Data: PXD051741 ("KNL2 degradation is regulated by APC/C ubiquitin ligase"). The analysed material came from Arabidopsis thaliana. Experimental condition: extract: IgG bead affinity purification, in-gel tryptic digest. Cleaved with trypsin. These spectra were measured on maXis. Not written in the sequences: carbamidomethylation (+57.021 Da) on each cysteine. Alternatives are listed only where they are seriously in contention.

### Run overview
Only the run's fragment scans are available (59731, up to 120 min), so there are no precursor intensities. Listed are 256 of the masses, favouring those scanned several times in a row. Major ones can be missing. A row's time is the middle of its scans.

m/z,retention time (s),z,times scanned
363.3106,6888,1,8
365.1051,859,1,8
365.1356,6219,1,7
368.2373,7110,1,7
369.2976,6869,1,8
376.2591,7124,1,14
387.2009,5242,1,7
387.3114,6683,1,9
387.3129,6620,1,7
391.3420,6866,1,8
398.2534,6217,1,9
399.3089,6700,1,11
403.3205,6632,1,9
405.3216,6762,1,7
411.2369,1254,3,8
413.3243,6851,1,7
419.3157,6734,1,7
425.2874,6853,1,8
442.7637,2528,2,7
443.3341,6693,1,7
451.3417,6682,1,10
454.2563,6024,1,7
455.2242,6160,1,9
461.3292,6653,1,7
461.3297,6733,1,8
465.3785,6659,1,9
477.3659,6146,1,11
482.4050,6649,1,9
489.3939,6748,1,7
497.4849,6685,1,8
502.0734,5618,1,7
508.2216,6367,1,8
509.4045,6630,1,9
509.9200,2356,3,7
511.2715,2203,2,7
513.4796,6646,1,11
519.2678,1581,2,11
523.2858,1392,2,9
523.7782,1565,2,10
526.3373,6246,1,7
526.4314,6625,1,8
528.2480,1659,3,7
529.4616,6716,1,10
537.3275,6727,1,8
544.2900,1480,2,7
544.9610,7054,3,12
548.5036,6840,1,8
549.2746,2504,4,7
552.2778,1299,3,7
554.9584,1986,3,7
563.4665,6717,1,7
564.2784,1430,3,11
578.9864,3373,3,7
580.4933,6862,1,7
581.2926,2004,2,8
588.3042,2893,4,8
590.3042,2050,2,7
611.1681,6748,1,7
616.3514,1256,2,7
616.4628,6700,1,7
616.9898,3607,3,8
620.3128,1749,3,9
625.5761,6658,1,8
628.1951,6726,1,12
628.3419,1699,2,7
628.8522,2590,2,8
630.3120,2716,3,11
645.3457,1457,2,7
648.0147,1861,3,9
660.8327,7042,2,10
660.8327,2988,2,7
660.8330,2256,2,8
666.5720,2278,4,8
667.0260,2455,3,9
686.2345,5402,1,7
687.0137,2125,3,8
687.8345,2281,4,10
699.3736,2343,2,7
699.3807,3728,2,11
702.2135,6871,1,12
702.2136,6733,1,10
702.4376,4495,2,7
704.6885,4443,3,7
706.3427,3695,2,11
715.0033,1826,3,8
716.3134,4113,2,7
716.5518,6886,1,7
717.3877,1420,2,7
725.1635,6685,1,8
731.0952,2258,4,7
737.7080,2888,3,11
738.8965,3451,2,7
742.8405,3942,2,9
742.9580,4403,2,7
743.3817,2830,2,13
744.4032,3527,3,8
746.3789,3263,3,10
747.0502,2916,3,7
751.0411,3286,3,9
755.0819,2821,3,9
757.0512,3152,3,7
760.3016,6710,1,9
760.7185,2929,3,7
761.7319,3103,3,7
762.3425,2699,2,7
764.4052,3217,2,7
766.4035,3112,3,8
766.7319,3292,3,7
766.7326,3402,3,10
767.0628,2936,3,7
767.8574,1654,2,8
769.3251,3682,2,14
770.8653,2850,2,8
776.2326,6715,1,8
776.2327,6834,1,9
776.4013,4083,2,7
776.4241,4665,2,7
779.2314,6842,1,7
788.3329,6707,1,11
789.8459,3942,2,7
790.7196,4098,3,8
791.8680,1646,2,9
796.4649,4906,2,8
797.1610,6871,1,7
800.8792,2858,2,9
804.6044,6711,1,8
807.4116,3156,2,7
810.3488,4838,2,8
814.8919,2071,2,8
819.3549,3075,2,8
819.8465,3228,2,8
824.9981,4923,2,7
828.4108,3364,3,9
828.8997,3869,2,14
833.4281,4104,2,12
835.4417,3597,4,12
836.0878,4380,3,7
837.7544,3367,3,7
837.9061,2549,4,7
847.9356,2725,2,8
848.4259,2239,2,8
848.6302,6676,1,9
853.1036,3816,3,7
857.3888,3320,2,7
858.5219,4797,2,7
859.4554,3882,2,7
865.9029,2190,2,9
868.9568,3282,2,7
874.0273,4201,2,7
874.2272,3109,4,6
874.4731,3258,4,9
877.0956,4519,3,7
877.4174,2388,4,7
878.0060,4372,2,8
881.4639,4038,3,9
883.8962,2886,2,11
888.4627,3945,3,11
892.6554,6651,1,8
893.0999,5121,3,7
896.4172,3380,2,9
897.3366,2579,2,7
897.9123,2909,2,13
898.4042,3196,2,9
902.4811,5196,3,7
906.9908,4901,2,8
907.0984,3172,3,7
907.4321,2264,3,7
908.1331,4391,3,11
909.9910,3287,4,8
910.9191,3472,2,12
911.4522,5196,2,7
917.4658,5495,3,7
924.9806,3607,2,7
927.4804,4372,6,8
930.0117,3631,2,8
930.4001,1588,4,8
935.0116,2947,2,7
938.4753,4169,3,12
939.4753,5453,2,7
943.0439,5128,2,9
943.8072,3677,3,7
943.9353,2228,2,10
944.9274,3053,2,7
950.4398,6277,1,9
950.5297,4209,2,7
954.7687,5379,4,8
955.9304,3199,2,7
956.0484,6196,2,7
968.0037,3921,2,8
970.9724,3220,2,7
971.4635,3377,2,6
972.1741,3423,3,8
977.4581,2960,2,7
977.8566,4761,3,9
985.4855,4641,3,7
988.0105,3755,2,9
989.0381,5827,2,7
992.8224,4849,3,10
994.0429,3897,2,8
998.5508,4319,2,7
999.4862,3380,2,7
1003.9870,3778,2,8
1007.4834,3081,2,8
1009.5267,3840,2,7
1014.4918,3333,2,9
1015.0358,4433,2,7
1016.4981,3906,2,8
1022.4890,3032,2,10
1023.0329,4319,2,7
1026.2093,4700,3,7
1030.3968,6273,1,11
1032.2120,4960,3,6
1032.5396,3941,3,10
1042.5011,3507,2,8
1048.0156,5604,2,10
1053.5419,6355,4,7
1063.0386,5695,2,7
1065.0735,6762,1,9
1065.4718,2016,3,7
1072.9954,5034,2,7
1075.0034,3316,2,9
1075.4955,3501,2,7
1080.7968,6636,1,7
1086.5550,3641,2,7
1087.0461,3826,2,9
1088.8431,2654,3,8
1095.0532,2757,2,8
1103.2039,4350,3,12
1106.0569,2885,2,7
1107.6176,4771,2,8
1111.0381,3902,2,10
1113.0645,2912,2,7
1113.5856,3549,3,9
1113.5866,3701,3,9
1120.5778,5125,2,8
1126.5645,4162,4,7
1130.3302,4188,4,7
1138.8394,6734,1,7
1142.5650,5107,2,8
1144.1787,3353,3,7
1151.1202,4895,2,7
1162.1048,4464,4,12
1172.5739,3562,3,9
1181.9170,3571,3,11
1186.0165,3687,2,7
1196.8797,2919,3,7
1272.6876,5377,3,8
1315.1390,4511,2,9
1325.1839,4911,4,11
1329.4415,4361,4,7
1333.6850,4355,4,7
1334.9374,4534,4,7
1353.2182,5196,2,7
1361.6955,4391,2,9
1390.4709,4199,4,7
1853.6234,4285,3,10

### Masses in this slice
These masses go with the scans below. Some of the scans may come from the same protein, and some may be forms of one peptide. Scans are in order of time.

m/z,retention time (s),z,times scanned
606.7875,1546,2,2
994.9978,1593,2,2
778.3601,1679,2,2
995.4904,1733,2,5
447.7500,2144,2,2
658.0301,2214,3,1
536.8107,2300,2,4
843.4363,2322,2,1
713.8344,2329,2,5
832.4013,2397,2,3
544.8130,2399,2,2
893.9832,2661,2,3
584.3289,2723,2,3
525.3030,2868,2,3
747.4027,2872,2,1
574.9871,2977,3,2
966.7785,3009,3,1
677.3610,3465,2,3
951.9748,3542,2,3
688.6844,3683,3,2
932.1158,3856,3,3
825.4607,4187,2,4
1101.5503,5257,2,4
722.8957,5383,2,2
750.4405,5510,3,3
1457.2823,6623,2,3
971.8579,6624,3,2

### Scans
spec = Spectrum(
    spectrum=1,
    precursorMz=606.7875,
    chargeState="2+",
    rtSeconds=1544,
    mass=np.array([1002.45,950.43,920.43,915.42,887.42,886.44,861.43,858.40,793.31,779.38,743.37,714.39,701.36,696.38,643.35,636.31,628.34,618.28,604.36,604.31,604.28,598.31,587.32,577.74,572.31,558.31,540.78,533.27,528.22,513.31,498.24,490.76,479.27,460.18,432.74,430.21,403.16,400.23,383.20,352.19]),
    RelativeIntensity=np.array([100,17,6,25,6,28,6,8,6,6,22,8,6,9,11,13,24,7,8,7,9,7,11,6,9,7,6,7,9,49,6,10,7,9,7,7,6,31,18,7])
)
Top candidate: VYGDAAGSM(ox)LGR (confidence 60%)
Protein: Chaperone protein ClpB3, chloroplastic (CLPB3, Q9LF37), if the peptide is right
Assignments: y10-CH4SO (886.44), y10 (950.43), y6 (636.31), y7-CH4SO (643.35), y6-CH4SO (572.31), y8-CH4SO (714.39)

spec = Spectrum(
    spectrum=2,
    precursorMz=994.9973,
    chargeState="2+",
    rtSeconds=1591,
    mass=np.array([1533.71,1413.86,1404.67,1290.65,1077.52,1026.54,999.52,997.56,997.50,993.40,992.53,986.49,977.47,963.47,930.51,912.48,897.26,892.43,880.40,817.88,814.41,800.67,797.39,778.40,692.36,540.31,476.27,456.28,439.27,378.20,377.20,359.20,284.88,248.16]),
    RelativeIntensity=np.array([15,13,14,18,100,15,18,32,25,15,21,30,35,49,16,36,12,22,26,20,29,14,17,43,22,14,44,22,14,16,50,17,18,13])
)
Top candidate: LVAATENNVNANSTNVETK (confidence 99%)
Protein: a variant or close relative of Glycine-rich domain-containing protein 1 (GRDP1, Q9ZQ47)
Assignments: y10 (1077.52), y3 (377.20), y9 (963.47), y4 (476.27), y7 (778.40), b9 (912.48), precursor-NH3^2+ (986.49), b5 (456.28), y15^2+ (817.88), y3-H2O (359.20), y14 (1533.71), y13 (1404.67), y2 (248.16)

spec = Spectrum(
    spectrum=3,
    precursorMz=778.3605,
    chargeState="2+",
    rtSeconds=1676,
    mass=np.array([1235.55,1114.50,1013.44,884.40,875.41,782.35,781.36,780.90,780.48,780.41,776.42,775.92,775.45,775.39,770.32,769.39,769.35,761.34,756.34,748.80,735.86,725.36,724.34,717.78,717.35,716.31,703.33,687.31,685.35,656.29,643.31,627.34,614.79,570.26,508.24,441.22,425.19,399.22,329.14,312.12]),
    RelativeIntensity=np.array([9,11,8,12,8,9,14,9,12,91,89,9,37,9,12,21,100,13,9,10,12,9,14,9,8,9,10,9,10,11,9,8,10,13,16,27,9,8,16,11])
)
Top candidate: QAELTEQWEHER (confidence 99%)
Protein: Chaperone protein ClpB3, chloroplastic (CLPB3, Q9LF37)
Assignments: precursor-H2O^2+ (769.35), y3 (441.22), b3 (329.14), y4 (570.26), y6 (884.40), y8 (1114.50), b3-NH3 (312.12), b10-NH3 (1235.55), y5 (756.34), y7 (1013.44)

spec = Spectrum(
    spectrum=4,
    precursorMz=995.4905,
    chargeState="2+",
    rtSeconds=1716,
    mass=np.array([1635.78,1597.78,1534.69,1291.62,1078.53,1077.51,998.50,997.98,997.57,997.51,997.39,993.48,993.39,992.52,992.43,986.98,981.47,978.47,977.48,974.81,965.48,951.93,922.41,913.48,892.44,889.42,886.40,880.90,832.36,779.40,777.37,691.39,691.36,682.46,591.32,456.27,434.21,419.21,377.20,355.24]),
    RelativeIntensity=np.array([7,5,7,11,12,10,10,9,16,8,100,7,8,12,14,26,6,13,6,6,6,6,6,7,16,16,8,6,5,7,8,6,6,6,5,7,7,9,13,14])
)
Relative to scan 2, this peptide measures about 0.99 Da heavier. Shared peaks include scan 2's y3 and y10. Shifted by that mass: scan 2's y14 to 1534.69.
Top candidate: LVAATENN(deam)VNANSTNVETK (confidence 75%); alternatively LVAATEN(deam)NVNANSTNVETK (confidence 10%)
The doubt is over which residue is modified.
Protein: a variant or close relative of Glycine-rich domain-containing protein 1 (GRDP1, Q9ZQ47)
Assignments for the first candidate: precursor-NH3^2+ (986.98), y8 (892.44), y17^2+ (889.42), b4 (355.24), y3 (377.20), y12 (1291.62), y10 (1077.51), y14 (1534.69), y17-NH3^2+ (880.90), y6 (691.36)

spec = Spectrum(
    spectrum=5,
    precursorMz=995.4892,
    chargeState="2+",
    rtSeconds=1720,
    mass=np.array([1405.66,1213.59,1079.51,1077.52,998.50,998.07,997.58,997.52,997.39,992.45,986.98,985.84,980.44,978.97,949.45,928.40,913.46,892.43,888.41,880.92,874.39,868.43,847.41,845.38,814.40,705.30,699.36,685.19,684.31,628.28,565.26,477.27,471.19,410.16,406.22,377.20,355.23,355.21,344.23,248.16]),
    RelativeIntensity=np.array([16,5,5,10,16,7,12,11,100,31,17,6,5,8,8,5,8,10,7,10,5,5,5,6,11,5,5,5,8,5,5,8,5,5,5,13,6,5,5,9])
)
Relative to scan 2, this peptide measures about 0.98 Da heavier. Recurring here: that scan's y2, y3 and y10. Shifted by that mass: that scan's b9 to 913.46, y13 to 1405.66.
Top candidate: LVAATENN(deam)VNANSTNVETK (confidence 65%); alternatively LVAATEN(deam)NVNANSTNVETK (confidence 25%)
The doubt is over which residue is modified.
Protein: a variant or close relative of Glycine-rich domain-containing protein 1 (GRDP1, Q9ZQ47)
Assignments for the first candidate: precursor-NH3^2+ (986.98), y13 (1405.66), y3 (377.20), b8 (814.40), y8 (892.43), y10 (1077.52), y17-NH3^2+ (880.92), y2 (248.16), b9 (913.46), b4 (355.23), y16-NH3^2+ (845.38), b7 (699.36)

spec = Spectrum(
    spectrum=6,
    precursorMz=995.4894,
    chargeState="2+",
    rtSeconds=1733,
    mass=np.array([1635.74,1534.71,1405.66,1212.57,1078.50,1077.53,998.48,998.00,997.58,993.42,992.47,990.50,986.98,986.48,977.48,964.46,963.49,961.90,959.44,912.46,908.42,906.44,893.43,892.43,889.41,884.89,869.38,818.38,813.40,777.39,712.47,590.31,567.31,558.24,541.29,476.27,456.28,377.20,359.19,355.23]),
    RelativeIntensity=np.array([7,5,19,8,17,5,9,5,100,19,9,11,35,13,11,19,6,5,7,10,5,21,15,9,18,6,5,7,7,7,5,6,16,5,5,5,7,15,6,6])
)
Compared with scan 2, this peptide measures about 0.98 Da heavier. Shared peaks include that scan's b5, y3 and y4. Shifted by that mass, divided by the ion's charge: that scan's y9 to 964.46, y10 to 1078.50, y13 to 1405.66, y14 to 1534.71, y15^2+ to 818.38.
Top candidate: LVAATENNVNAN(deam)STNVETK (confidence 80%); alternatively LVAATENNVNANSTN(deam)VETK (confidence 15%)
The doubt is over which residue is modified.
Protein: a variant or close relative of Glycine-rich domain-containing protein 1 (GRDP1, Q9ZQ47)
Assignments for the first candidate: precursor-NH3^2+ (986.98), y13 (1405.66), y9 (964.46), y17^2+ (889.41), y10 (1078.50), b6-H2O (567.31), y3 (377.20), y8 (893.43), precursor-H2O^2+ (986.48), b12 (1212.57), y15^2+ (818.38), y15 (1635.74), b8 (813.40), b5 (456.28), b4 (355.23), y5 (590.31), y3-H2O (359.19), y4 (476.27), y14 (1534.71)

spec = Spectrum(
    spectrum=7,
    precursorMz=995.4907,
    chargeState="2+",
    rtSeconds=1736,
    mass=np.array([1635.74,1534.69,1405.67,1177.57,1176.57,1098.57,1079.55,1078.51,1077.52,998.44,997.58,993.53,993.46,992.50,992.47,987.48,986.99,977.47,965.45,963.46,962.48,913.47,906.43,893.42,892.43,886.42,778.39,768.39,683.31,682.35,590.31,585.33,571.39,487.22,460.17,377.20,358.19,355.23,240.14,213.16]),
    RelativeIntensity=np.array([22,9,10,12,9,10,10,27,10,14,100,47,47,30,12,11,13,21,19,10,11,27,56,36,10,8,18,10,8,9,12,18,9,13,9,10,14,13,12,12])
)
Top candidate: LVAATEN(deam)NVNANSTNVETK (confidence 40%); alternatively LVAATENNVN(deam)ANSTNVETK (confidence 30%); alternatively LVAATENN(deam)VNANSTNVETK (confidence 20%)
The doubt is over which residue is modified.
Protein: a variant or close relative of Glycine-rich domain-containing protein 1 (GRDP1, Q9ZQ47)
Assignments for the first candidate: b9 (913.47), y15 (1635.74), y7 (778.39), b6 (585.33), b4 (355.23), precursor-NH3^2+ (986.99), y5 (590.31), b2 (213.16), y11 M+1 (1177.57), y8 (892.43), y13 (1405.67), y9 (963.46), y3 (377.20), y10 (1077.52), internal TEN(deam)N (460.17), y14 (1534.69), b7-H2O (682.35), y11 (1176.57), b7-NH3 (683.31)

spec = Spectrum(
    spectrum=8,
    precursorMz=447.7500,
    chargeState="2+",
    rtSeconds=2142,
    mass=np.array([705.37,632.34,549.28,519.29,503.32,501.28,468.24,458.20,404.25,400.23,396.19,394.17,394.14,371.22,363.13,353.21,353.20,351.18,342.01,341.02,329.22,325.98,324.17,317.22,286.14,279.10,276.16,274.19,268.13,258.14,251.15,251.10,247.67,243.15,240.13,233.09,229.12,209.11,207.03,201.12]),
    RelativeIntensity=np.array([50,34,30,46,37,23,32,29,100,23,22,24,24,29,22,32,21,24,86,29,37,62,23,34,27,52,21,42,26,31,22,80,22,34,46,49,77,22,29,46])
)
Top candidate: YDLVSAVK (confidence 98%)
Protein: Glycine-rich domain-containing protein 1 (GRDP1, Q9ZQ47)
Assignments: y4 (404.25), a2 (251.10), b2 (279.10), y5 (503.32), y3 (317.22), internal VSA (258.14)

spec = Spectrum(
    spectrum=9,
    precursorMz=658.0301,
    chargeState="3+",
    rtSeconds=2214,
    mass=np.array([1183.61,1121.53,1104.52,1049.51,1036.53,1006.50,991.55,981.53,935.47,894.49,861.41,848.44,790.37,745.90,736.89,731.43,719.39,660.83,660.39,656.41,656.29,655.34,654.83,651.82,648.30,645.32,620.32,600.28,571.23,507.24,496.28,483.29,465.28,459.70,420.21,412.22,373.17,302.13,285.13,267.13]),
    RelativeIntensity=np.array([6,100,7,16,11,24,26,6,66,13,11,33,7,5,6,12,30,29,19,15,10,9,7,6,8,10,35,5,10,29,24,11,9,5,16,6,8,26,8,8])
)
Top candidate: GKTPVPVTNSPYASDVLVK (confidence 90%)
Protein: Glycine-rich domain-containing protein 1 (GRDP1, Q9ZQ47)
Assignments: y9 (991.55), y9^2+ (496.28), y6 (660.39), y7 (731.43), b5 (483.29), b5-H2O (465.28), b10 (981.53), y14-NH3^2+ (736.89)

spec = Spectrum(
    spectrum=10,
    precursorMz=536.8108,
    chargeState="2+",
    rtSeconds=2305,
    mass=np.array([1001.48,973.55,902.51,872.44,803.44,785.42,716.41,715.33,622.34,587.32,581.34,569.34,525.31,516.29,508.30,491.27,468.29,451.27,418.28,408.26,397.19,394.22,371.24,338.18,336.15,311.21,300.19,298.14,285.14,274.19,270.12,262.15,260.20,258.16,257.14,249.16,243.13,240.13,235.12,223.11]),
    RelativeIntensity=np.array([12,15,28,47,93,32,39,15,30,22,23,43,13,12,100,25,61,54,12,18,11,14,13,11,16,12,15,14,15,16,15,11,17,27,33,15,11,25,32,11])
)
Top candidate: VAVSFTPPVR (confidence 99%)
Protein: Glycine-rich domain-containing protein 1 (GRDP1, Q9ZQ47)
Assignments: y7 (803.44), y4 (468.29), y4-NH3 (451.27), y5 (569.34), y6 (716.41), y8 (902.51), b6-H2O (587.32), internal SFT (336.15), y2 (274.19), y9 (973.55), y3 (371.24)

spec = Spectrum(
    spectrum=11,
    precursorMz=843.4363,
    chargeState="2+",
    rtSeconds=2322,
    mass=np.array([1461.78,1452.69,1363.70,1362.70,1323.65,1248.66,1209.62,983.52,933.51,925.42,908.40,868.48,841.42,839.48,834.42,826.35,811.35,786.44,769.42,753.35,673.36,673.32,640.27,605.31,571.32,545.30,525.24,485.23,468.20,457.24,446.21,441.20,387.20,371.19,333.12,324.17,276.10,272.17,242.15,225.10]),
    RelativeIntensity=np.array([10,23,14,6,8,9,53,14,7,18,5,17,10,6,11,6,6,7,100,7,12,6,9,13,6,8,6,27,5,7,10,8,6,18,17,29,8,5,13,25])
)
Top candidate: SHVNSDIFLQEAVAR (confidence 99%)
Protein: Glycine-rich domain-containing protein 1 (GRDP1, Q9ZQ47)
Assignments: y7-NH3 (769.42), b3 (324.17), b2 (225.10), internal LQE (371.19), internal LQ (242.15), y6 (673.36), precursor-H2O^2+ (834.42), y13 (1461.78), y11 (1248.66), b6 (640.27), y5 (545.30), y8 (933.51), b7 (753.35), y7 (786.44), y12 (1362.70), b5 (525.24)

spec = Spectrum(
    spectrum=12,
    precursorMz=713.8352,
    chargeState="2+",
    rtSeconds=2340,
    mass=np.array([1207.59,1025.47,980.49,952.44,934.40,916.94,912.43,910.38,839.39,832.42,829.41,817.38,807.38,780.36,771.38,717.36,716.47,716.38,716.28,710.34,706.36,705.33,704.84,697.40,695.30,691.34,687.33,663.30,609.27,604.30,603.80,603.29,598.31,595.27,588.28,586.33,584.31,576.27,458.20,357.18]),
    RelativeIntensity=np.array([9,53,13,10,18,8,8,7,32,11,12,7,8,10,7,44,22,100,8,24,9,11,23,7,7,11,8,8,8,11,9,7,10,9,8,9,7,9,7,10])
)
Top candidate: TTAQWEETFGTR (confidence 90%)
Protein: Glycine-rich domain-containing protein 1 (GRDP1, Q9ZQ47)
Assignments: y8 (1025.47), y7 (839.39), y6 (710.34), precursor-H2O^2+ (704.84), precursor-NH3^2+ (705.33), b5 (588.28)

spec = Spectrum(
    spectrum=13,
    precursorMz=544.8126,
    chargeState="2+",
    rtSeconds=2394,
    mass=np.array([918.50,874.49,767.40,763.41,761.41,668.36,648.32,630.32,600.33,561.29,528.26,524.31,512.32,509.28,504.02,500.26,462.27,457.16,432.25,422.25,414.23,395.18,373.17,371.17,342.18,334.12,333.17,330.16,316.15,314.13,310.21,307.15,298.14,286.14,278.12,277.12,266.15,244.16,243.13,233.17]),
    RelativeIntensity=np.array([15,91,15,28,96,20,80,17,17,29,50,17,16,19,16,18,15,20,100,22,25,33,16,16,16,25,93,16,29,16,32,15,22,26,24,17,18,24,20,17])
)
Top candidate: LTILSEVGEK (confidence 99%)
Protein: Glycine-rich domain-containing protein 1 (GRDP1, Q9ZQ47)
Assignments: y4 (432.25), y7 (761.41), y3 (333.17), y8 (874.49), y6 (648.32), b3-H2O (310.21), y3-NH3 (316.15), y5 (561.29), internal EVG (286.14), internal LSE (330.16), internal SEVG (373.17)

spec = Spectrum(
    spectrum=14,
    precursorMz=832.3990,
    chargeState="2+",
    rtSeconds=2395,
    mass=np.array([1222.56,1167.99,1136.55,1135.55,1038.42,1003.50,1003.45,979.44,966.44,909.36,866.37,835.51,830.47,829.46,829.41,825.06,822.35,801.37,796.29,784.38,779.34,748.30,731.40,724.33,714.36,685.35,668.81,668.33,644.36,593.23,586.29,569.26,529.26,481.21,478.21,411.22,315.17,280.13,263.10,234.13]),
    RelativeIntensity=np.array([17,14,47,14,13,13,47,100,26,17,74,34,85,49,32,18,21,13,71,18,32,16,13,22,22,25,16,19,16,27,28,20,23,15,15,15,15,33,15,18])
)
Top candidate: VLDNSGVLSSVDGNCK (confidence 99%)
Protein: Glycine-rich domain-containing protein 1 (GRDP1, Q9ZQ47)
Assignments: y9 (979.44), y8 (866.37), y7 (779.34), b6 (586.29), y5 (593.23), b7 (685.35), b5 (529.26), b6-NH3 (569.26), b7-NH3 (668.33), y12 (1222.56), y13^2+ (668.81), y4 (478.21), y11 (1135.55)

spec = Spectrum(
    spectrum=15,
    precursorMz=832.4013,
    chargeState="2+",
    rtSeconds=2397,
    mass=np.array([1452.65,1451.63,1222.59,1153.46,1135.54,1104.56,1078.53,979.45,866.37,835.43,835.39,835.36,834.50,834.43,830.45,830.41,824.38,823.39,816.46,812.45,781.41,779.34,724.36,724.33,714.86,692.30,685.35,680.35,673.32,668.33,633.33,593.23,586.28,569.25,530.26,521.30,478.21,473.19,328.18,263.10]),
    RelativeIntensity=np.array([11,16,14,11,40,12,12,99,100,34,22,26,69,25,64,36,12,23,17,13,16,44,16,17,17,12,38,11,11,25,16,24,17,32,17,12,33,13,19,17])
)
Same precursor as scan 14 and at about the same time. Recurring here: that scan's b6, b7, y4, y5, y7, y8, y9 and y11.
Top candidate: VLDNSGVLSSVDGNCK (confidence 99%)
Protein: Glycine-rich domain-containing protein 1 (GRDP1, Q9ZQ47)
Assignments: y8 (866.37), y9 (979.45), y7 (779.34), y11 (1135.54), b7 (685.35), y4 (478.21), b6-NH3 (569.25), b7-NH3 (668.33), y5 (593.23), precursor-H2O^2+ (823.39), b3 (328.18), b6 (586.28), y14 (1451.63), b8-NH3 (781.41), y10 (1078.53), y6 (692.30)

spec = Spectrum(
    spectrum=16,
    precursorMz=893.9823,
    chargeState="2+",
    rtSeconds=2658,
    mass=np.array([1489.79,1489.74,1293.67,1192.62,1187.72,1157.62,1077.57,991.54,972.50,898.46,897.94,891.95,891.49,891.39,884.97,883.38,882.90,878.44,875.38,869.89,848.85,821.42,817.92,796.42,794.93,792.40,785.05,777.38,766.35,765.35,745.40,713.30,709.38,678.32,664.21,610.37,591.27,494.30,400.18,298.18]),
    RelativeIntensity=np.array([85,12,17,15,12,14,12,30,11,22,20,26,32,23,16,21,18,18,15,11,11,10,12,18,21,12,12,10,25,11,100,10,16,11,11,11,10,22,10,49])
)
Relative to scan 9, the neutral mass is about 185.12 Da lighter. Recurring here: that scan's y9. Moved by the same mass: that scan's b5 to 298.18 (b3 here), b10 to 796.42 (b8 here).
Top candidate: TPVPVTNSPYASDVLVK (confidence 90%)
Protein: Glycine-rich domain-containing protein 1 (GRDP1, Q9ZQ47)
Assignments: y14^2+ (745.40), y14 (1489.79), b3 (298.18), y9 (991.54), b5 (494.30), y15^2+ (794.93), b8 (796.42), y12 (1293.67), b7 (709.38), precursor-H2O^2+ (884.97), y11 (1192.62), internal TNSP (400.18)

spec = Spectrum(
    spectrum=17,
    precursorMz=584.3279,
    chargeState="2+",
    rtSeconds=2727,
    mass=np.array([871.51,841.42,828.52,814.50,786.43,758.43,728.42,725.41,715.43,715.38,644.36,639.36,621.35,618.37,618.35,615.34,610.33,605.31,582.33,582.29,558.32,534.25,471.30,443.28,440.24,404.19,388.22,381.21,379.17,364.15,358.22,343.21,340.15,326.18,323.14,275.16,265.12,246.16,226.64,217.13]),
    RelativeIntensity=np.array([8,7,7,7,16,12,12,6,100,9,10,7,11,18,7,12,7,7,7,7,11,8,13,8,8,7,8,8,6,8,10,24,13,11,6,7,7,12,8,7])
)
Top candidate: (pyro)-QVEIPFKPAR (confidence 99%)
Protein: Aconitate hydratase 3, mitochondrial (ACO3, Q9SIB9) (or a close relative)
Assignments: y6 (715.43), y3 (343.21), y5 (618.37), b3 (340.15), y4 (471.30), y2 (246.16), y3-NH3 (326.18), y6^2+ (358.22), y7 (828.52)

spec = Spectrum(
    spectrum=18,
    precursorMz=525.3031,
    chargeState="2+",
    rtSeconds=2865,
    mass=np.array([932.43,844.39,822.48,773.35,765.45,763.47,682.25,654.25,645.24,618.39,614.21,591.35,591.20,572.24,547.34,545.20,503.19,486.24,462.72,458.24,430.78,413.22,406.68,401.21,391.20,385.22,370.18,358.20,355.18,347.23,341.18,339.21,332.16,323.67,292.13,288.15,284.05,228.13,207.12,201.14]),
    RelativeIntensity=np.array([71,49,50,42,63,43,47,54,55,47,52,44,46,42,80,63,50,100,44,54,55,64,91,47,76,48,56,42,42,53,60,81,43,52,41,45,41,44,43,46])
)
Top candidate: NLGFASLSLK (confidence 99%)
Protein: Glycine-rich domain-containing protein 1 (GRDP1, Q9ZQ47)
Assignments: b5-NH3 (486.24), y5 (547.34), y7 (765.45), y3 (347.23), y8 (822.48), y6 (618.39), b2 (228.13)

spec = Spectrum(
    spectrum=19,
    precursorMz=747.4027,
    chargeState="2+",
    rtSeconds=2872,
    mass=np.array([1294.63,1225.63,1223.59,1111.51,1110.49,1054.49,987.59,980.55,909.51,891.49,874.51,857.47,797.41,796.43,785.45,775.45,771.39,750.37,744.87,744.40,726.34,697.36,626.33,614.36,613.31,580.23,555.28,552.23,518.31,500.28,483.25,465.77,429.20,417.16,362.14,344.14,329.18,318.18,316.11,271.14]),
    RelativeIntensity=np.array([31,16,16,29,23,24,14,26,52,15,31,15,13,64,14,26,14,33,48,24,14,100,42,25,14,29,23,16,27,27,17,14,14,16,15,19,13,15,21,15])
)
Top candidate: VDEYIVFKPLDR (confidence 90%)
Protein: Chaperone protein ClpB3, chloroplastic (CLPB3, Q9LF37)
Assignments: y7 (874.51), y4 (500.28), y6 (775.45), b3 (344.14), y4-NH3 (483.25), y7-NH3 (857.47), y8 (987.59)

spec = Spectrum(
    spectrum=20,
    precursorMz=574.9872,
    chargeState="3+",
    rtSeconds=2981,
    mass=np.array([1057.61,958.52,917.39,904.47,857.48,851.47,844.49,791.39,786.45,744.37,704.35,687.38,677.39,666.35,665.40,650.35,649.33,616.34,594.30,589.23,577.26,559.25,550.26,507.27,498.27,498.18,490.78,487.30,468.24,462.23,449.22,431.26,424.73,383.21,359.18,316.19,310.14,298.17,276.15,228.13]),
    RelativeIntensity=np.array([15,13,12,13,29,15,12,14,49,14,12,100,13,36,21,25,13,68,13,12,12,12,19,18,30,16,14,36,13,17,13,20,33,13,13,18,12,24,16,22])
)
Top candidate: VVGQNPAVTAVAEAIQR (confidence 99%)
Protein: Chaperone protein ClpB3, chloroplastic (CLPB3, Q9LF37)
Assignments: y6 (687.38), y5 (616.34), y7 (786.45), y4 (487.30), b7 (666.35), b5 (498.27), y8 (857.48), y10 (1057.61), y9 (958.52), b7-NH3 (649.33)

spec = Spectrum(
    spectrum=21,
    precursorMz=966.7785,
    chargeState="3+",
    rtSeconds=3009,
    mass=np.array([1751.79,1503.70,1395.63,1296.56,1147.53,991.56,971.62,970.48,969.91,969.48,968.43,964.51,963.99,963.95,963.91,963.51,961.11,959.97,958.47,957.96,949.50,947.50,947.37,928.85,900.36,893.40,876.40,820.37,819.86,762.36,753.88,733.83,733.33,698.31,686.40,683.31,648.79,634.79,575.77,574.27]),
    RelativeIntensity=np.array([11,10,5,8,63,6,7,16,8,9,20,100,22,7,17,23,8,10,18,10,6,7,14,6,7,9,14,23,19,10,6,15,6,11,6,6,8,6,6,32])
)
Top candidate: AYFFHGSSGENVVAGDIPADM(ox)EGLVGDK (confidence 60%)
Protein: Elongation factor G-2, mitochondrial (MEFG2, F4IW10), if the peptide is right
Assignments: y11 (1147.53), y11^2+ (574.27), b16^2+ (819.86), b14^2+ (733.83), b17^2+ (876.40), b13^2+ (698.31), b17 (1751.79), y15 (1503.70), precursor-NH3^3+ (961.11), b12^2+ (648.79), b12 (1296.56), b13 (1395.63)

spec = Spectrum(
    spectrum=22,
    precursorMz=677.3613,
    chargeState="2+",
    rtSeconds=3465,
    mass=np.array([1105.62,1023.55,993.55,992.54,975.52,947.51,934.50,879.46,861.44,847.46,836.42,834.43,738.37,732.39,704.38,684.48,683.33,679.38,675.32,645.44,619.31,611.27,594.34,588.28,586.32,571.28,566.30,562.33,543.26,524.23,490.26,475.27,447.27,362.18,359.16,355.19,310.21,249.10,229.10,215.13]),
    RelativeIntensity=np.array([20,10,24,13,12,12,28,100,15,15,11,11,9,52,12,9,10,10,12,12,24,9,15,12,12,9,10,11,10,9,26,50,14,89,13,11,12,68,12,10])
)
Top candidate: (pyro)-QHLLFLETVDR (confidence 99%)
Protein: Glycine-rich domain-containing protein 1 (GRDP1, Q9ZQ47)
Assignments: y7 (879.46), b3 (362.18), b2 (249.10), y6 (732.39), b4 (475.27), y4 (490.26), y5 (619.31), y9 (1105.62), y7-H2O (861.44), a4 (447.27), y8 (992.54), b8-H2O (947.51), y8-NH3 (975.52)

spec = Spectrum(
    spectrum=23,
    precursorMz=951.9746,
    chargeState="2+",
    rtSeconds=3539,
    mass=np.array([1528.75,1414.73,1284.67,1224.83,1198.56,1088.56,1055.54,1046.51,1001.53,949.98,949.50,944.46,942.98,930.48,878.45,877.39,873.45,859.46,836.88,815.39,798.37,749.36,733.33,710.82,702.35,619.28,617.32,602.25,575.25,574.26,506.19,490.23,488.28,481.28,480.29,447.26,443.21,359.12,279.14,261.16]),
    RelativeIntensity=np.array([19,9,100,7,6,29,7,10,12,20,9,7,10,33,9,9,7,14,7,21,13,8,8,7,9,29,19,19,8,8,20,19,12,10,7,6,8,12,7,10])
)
Top candidate: FLNDEPVSAAELEEAIR (confidence 99%)
Protein: Elongation factor G-2, mitochondrial (MEFG2, F4IW10)
Assignments: y12 (1284.67), y8 (930.48), b5 (619.28), y10 (1088.56), b7 (815.39), b5-NH3 (602.25), b4 (490.23), y5 (617.32), y14 (1528.75), y7 (859.46), b7-NH3 (798.37), y9 (1001.53), internal NDE (359.12), y4 (488.28), precursor-H2O^2+ (942.98), b2 (261.16), y16^2+ (878.45), internal AELE (443.21)

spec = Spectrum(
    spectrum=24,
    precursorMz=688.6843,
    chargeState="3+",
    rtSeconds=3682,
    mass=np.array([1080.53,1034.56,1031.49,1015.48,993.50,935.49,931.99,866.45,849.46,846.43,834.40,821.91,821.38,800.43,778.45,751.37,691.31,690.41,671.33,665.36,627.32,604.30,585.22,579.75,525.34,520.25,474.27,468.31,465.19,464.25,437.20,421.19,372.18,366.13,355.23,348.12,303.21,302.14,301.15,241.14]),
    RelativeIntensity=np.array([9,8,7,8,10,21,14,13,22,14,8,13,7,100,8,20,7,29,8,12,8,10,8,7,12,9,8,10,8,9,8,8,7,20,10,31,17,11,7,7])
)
Top candidate: DSYVSVEHLVLAFADDKR (confidence 90%)
Protein: Chaperone protein ClpB3, chloroplastic (CLPB3, Q9LF37)
Assignments: y14^2+ (800.43), b3-H2O (348.12), y8 (935.49), b3 (366.13), y6 (751.37), y2 (303.21), y5 (604.30), internal SYVS (437.20), y9 (1034.56)

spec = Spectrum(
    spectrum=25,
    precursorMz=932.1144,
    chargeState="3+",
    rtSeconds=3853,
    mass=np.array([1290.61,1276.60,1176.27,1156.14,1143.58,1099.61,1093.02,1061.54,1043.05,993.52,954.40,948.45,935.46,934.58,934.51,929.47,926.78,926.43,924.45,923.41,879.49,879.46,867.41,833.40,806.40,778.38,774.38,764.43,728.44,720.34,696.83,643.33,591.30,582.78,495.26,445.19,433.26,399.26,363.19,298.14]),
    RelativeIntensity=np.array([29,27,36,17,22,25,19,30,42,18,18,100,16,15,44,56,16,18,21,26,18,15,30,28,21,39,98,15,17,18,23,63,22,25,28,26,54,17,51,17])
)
Top candidate: RLYPDEPYELDLDNIDLEDISEK (confidence 90%)
Protein: Glycine-rich domain-containing protein 1 (GRDP1, Q9ZQ47)
Assignments: y8 (948.45), b6 (774.38), b3 (433.26), y3 (363.19), b14^2+ (867.41), y9 (1061.54), y11 (1290.61), b10 (1276.60), internal EDIS (445.19), y5 (591.30), precursor-NH3^3+ (926.43), y6 (720.34)

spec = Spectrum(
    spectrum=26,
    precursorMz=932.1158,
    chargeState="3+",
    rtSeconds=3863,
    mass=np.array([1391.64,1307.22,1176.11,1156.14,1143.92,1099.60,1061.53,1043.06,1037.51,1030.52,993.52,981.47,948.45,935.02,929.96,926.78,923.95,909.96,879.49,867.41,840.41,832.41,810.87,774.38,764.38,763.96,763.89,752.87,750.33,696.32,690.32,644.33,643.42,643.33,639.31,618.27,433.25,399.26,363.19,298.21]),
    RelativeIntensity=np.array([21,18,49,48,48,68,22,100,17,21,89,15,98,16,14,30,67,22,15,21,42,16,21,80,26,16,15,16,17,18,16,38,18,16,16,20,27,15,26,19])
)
Same precursor as scan 25 and at about the same time. Shared peaks include scan 25's b3, b6, b14^2+, y3, y8 and y9.
Top candidate: RLYPDEPYELDLDNIDLEDISEK (confidence 90%)
Protein: Glycine-rich domain-containing protein 1 (GRDP1, Q9ZQ47)
Assignments: y8 (948.45), b6 (774.38), b15^2+ (923.95), b3 (433.25), y3 (363.19), y9 (1061.53), b11 (1391.64), b14^2+ (867.41), b11^2+ (696.32), b12^2+ (752.87), b16^2+ (981.47)

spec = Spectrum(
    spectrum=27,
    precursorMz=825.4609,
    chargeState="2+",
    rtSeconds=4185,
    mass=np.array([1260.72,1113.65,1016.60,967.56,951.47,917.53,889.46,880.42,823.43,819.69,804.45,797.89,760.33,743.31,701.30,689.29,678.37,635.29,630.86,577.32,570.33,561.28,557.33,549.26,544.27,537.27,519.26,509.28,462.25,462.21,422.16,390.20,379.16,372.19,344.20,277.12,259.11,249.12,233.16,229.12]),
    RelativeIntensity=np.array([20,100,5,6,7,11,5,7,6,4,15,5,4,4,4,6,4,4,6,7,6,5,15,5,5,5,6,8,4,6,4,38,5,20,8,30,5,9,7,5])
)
Top candidate: EFLFPVITQLSVEK (confidence 99%)
Protein: Glycine-rich domain-containing protein 1 (GRDP1, Q9ZQ47)
Assignments: y10 (1113.65), b3 (390.20), b2 (277.12), y11 (1260.72), b3-H2O (372.19), y10^2+ (557.33), y7 (804.45), y8 (917.53), a2 (249.12), internal FPV (344.20), a4 (509.28), y11^2+ (630.86), b4-H2O (519.26), b2-H2O (259.11), y9 (1016.60), b4 (537.27), y4 (462.25)

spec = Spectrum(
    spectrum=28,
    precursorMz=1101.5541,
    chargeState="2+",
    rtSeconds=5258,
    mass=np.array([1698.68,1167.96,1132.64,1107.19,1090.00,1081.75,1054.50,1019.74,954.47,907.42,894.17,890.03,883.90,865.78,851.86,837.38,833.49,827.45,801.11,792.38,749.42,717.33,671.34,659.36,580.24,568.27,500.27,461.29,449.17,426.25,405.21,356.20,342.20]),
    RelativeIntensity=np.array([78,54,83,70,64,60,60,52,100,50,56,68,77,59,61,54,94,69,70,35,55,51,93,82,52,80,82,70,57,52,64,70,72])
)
Top candidate: LEVYTADDYADILEFLVGR (confidence 90%)
Protein: Stearoyl-[acyl-carrier-protein] 9-desaturase 6, chloroplastic (S-ACP-DES6, Q84VY3)
Assignments: y7 (833.49), y10 (1132.64), b3 (342.20), b8 (907.42), b7 (792.38)

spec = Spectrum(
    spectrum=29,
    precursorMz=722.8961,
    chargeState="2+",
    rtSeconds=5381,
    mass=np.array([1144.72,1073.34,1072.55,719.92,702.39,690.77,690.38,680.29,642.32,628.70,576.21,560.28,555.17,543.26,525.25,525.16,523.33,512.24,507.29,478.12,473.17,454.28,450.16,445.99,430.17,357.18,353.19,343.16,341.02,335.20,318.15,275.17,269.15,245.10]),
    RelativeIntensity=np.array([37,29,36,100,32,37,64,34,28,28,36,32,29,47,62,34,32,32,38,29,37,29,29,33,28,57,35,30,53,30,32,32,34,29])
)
Top candidate: ENWLVLPGIVSAF (confidence 70%)
Protein: a variant or close relative of Glycine-rich domain-containing protein 1 (GRDP1, Q9ZQ47), if the peptide is right
Assignments: y7 (690.38), b4-H2O (525.25), b4 (543.26), b5 (642.32), b3 (430.17)

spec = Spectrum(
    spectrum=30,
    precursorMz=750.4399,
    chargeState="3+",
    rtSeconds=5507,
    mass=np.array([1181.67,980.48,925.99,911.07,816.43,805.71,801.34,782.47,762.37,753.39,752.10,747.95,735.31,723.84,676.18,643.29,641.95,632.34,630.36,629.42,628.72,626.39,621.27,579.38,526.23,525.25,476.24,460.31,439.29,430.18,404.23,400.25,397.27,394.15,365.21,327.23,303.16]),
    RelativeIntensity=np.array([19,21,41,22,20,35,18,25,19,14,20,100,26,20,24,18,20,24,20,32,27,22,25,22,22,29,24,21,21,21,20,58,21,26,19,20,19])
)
Top candidate: ENWLVLPGIVSAFILHTVLK (confidence 60%)
Protein: a variant or close relative of Glycine-rich domain-containing protein 1 (GRDP1, Q9ZQ47), if the peptide is right
Assignments: y14^2+ (747.95), b4-H2O (525.25), b4-NH3 (526.23), b3 (430.18), y4 (460.31)

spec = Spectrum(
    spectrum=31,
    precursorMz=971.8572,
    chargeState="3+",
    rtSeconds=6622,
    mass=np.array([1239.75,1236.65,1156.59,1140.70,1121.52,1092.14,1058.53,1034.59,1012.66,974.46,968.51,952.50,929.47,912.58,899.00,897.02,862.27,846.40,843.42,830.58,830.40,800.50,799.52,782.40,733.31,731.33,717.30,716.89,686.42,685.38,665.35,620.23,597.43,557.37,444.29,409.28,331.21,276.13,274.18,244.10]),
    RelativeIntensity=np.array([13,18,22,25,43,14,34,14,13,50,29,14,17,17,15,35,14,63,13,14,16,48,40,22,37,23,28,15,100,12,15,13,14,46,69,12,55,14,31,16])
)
Top candidate: DDFQNLIQFPEVEVVEVLLEIIGVR (confidence 99%)
Protein: Glycine-rich domain-containing protein 1 (GRDP1, Q9ZQ47)
Assignments: y6 (686.42), y4 (444.29), b7 (846.40), y3 (331.21), b8 (974.46), y5 (557.37), b9 (1121.52), y7 (799.52), b6 (733.31), y16^2+ (897.02), y2 (274.18), y10 (1140.70), y8 (912.58), y18^2+ (1034.59), internal FQ (276.13), b5 (620.23), y11 (1239.75)

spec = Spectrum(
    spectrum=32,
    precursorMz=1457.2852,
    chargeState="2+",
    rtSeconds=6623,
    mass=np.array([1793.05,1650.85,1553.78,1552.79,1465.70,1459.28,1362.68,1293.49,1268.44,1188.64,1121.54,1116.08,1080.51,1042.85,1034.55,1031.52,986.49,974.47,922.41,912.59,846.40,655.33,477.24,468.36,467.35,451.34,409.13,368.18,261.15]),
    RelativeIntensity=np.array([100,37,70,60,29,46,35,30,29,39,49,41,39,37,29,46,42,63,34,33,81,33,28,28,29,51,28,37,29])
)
The same neutral mass as scan 31, in a different charge state and at about the same time. Recurring here: that scan's b7, b8, b9 and y8.
Top candidate: DDFQNLIQFPEVEVVEVLLEIIGVR (confidence 60%)
Protein: Glycine-rich domain-containing protein 1 (GRDP1, Q9ZQ47), if the peptide is right
Assignments: y16 (1793.05), b7 (846.40), b8 (974.47), b9 (1121.54), y8 (912.59)

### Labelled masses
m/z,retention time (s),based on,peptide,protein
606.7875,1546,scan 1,VYGDAAGSM(ox)LGR (uncertain),"CLPB3, if the peptide is right"
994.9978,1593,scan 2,LVAATENNVNANSTNVETK,a variant or close relative of GRDP1
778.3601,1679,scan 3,QAELTEQWEHER,CLPB3
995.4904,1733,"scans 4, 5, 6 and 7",LVAATENNVNAN(deam)STNVETK (site uncertain),a variant or close relative of GRDP1
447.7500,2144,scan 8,YDLVSAVK,GRDP1
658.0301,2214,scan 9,GKTPVPVTNSPYASDVLVK,GRDP1
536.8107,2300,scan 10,VAVSFTPPVR,GRDP1
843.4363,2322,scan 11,SHVNSDIFLQEAVAR,GRDP1
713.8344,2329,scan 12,TTAQWEETFGTR,GRDP1
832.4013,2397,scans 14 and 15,VLDNSGVLSSVDGNCK,GRDP1
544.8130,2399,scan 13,LTILSEVGEK,GRDP1
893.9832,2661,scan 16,TPVPVTNSPYASDVLVK,GRDP1
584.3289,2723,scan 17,(pyro)-QVEIPFKPAR,ACO3 (or a close relative)
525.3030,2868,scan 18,NLGFASLSLK,GRDP1
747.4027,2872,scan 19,VDEYIVFKPLDR,CLPB3
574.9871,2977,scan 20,VVGQNPAVTAVAEAIQR,CLPB3
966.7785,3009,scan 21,AYFFHGSSGENVVAGDIPADM(ox)EGLVGDK (uncertain),"MEFG2, if the peptide is right"
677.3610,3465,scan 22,(pyro)-QHLLFLETVDR,GRDP1
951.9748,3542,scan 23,FLNDEPVSAAELEEAIR,MEFG2
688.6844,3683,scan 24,DSYVSVEHLVLAFADDKR,CLPB3
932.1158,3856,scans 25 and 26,RLYPDEPYELDLDNIDLEDISEK,GRDP1
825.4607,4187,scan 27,EFLFPVITQLSVEK,GRDP1
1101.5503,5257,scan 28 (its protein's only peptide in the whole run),LEVYTADDYADILEFLVGR,S-ACP-DES6 (rests on one peptide)
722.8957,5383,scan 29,ENWLVLPGIVSAF (uncertain),"a variant or close relative of GRDP1, if the peptide is right"
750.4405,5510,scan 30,ENWLVLPGIVSAFILHTVLK (uncertain),"a variant or close relative of GRDP1, if the peptide is right"
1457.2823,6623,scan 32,DDFQNLIQFPEVEVVEVLLEIIGVR (uncertain),"GRDP1, if the peptide is right"
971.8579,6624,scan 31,DDFQNLIQFPEVEVVEVLLEIIGVR,GRDP1

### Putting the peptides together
- Scans 2, 4, 5, 6, 7, 8, 9, 10, 11, 12, 13, 14, 15, 16, 18, 22, 25, 26, 27 and 31: 14 peptides of Glycine-rich domain-containing protein 1 (GRDP1, Q9ZQ47) or of its close relatives. Scans 29, 30 and 32 may belong here too.
- Scans 3, 19, 20 and 24: 4 peptides of Chaperone protein ClpB3, chloroplastic (CLPB3, Q9LF37). These scans cover residues 179-196, 531-542, 650-666 and 841-852 of its 968 residues. Scan 1 may belong here too.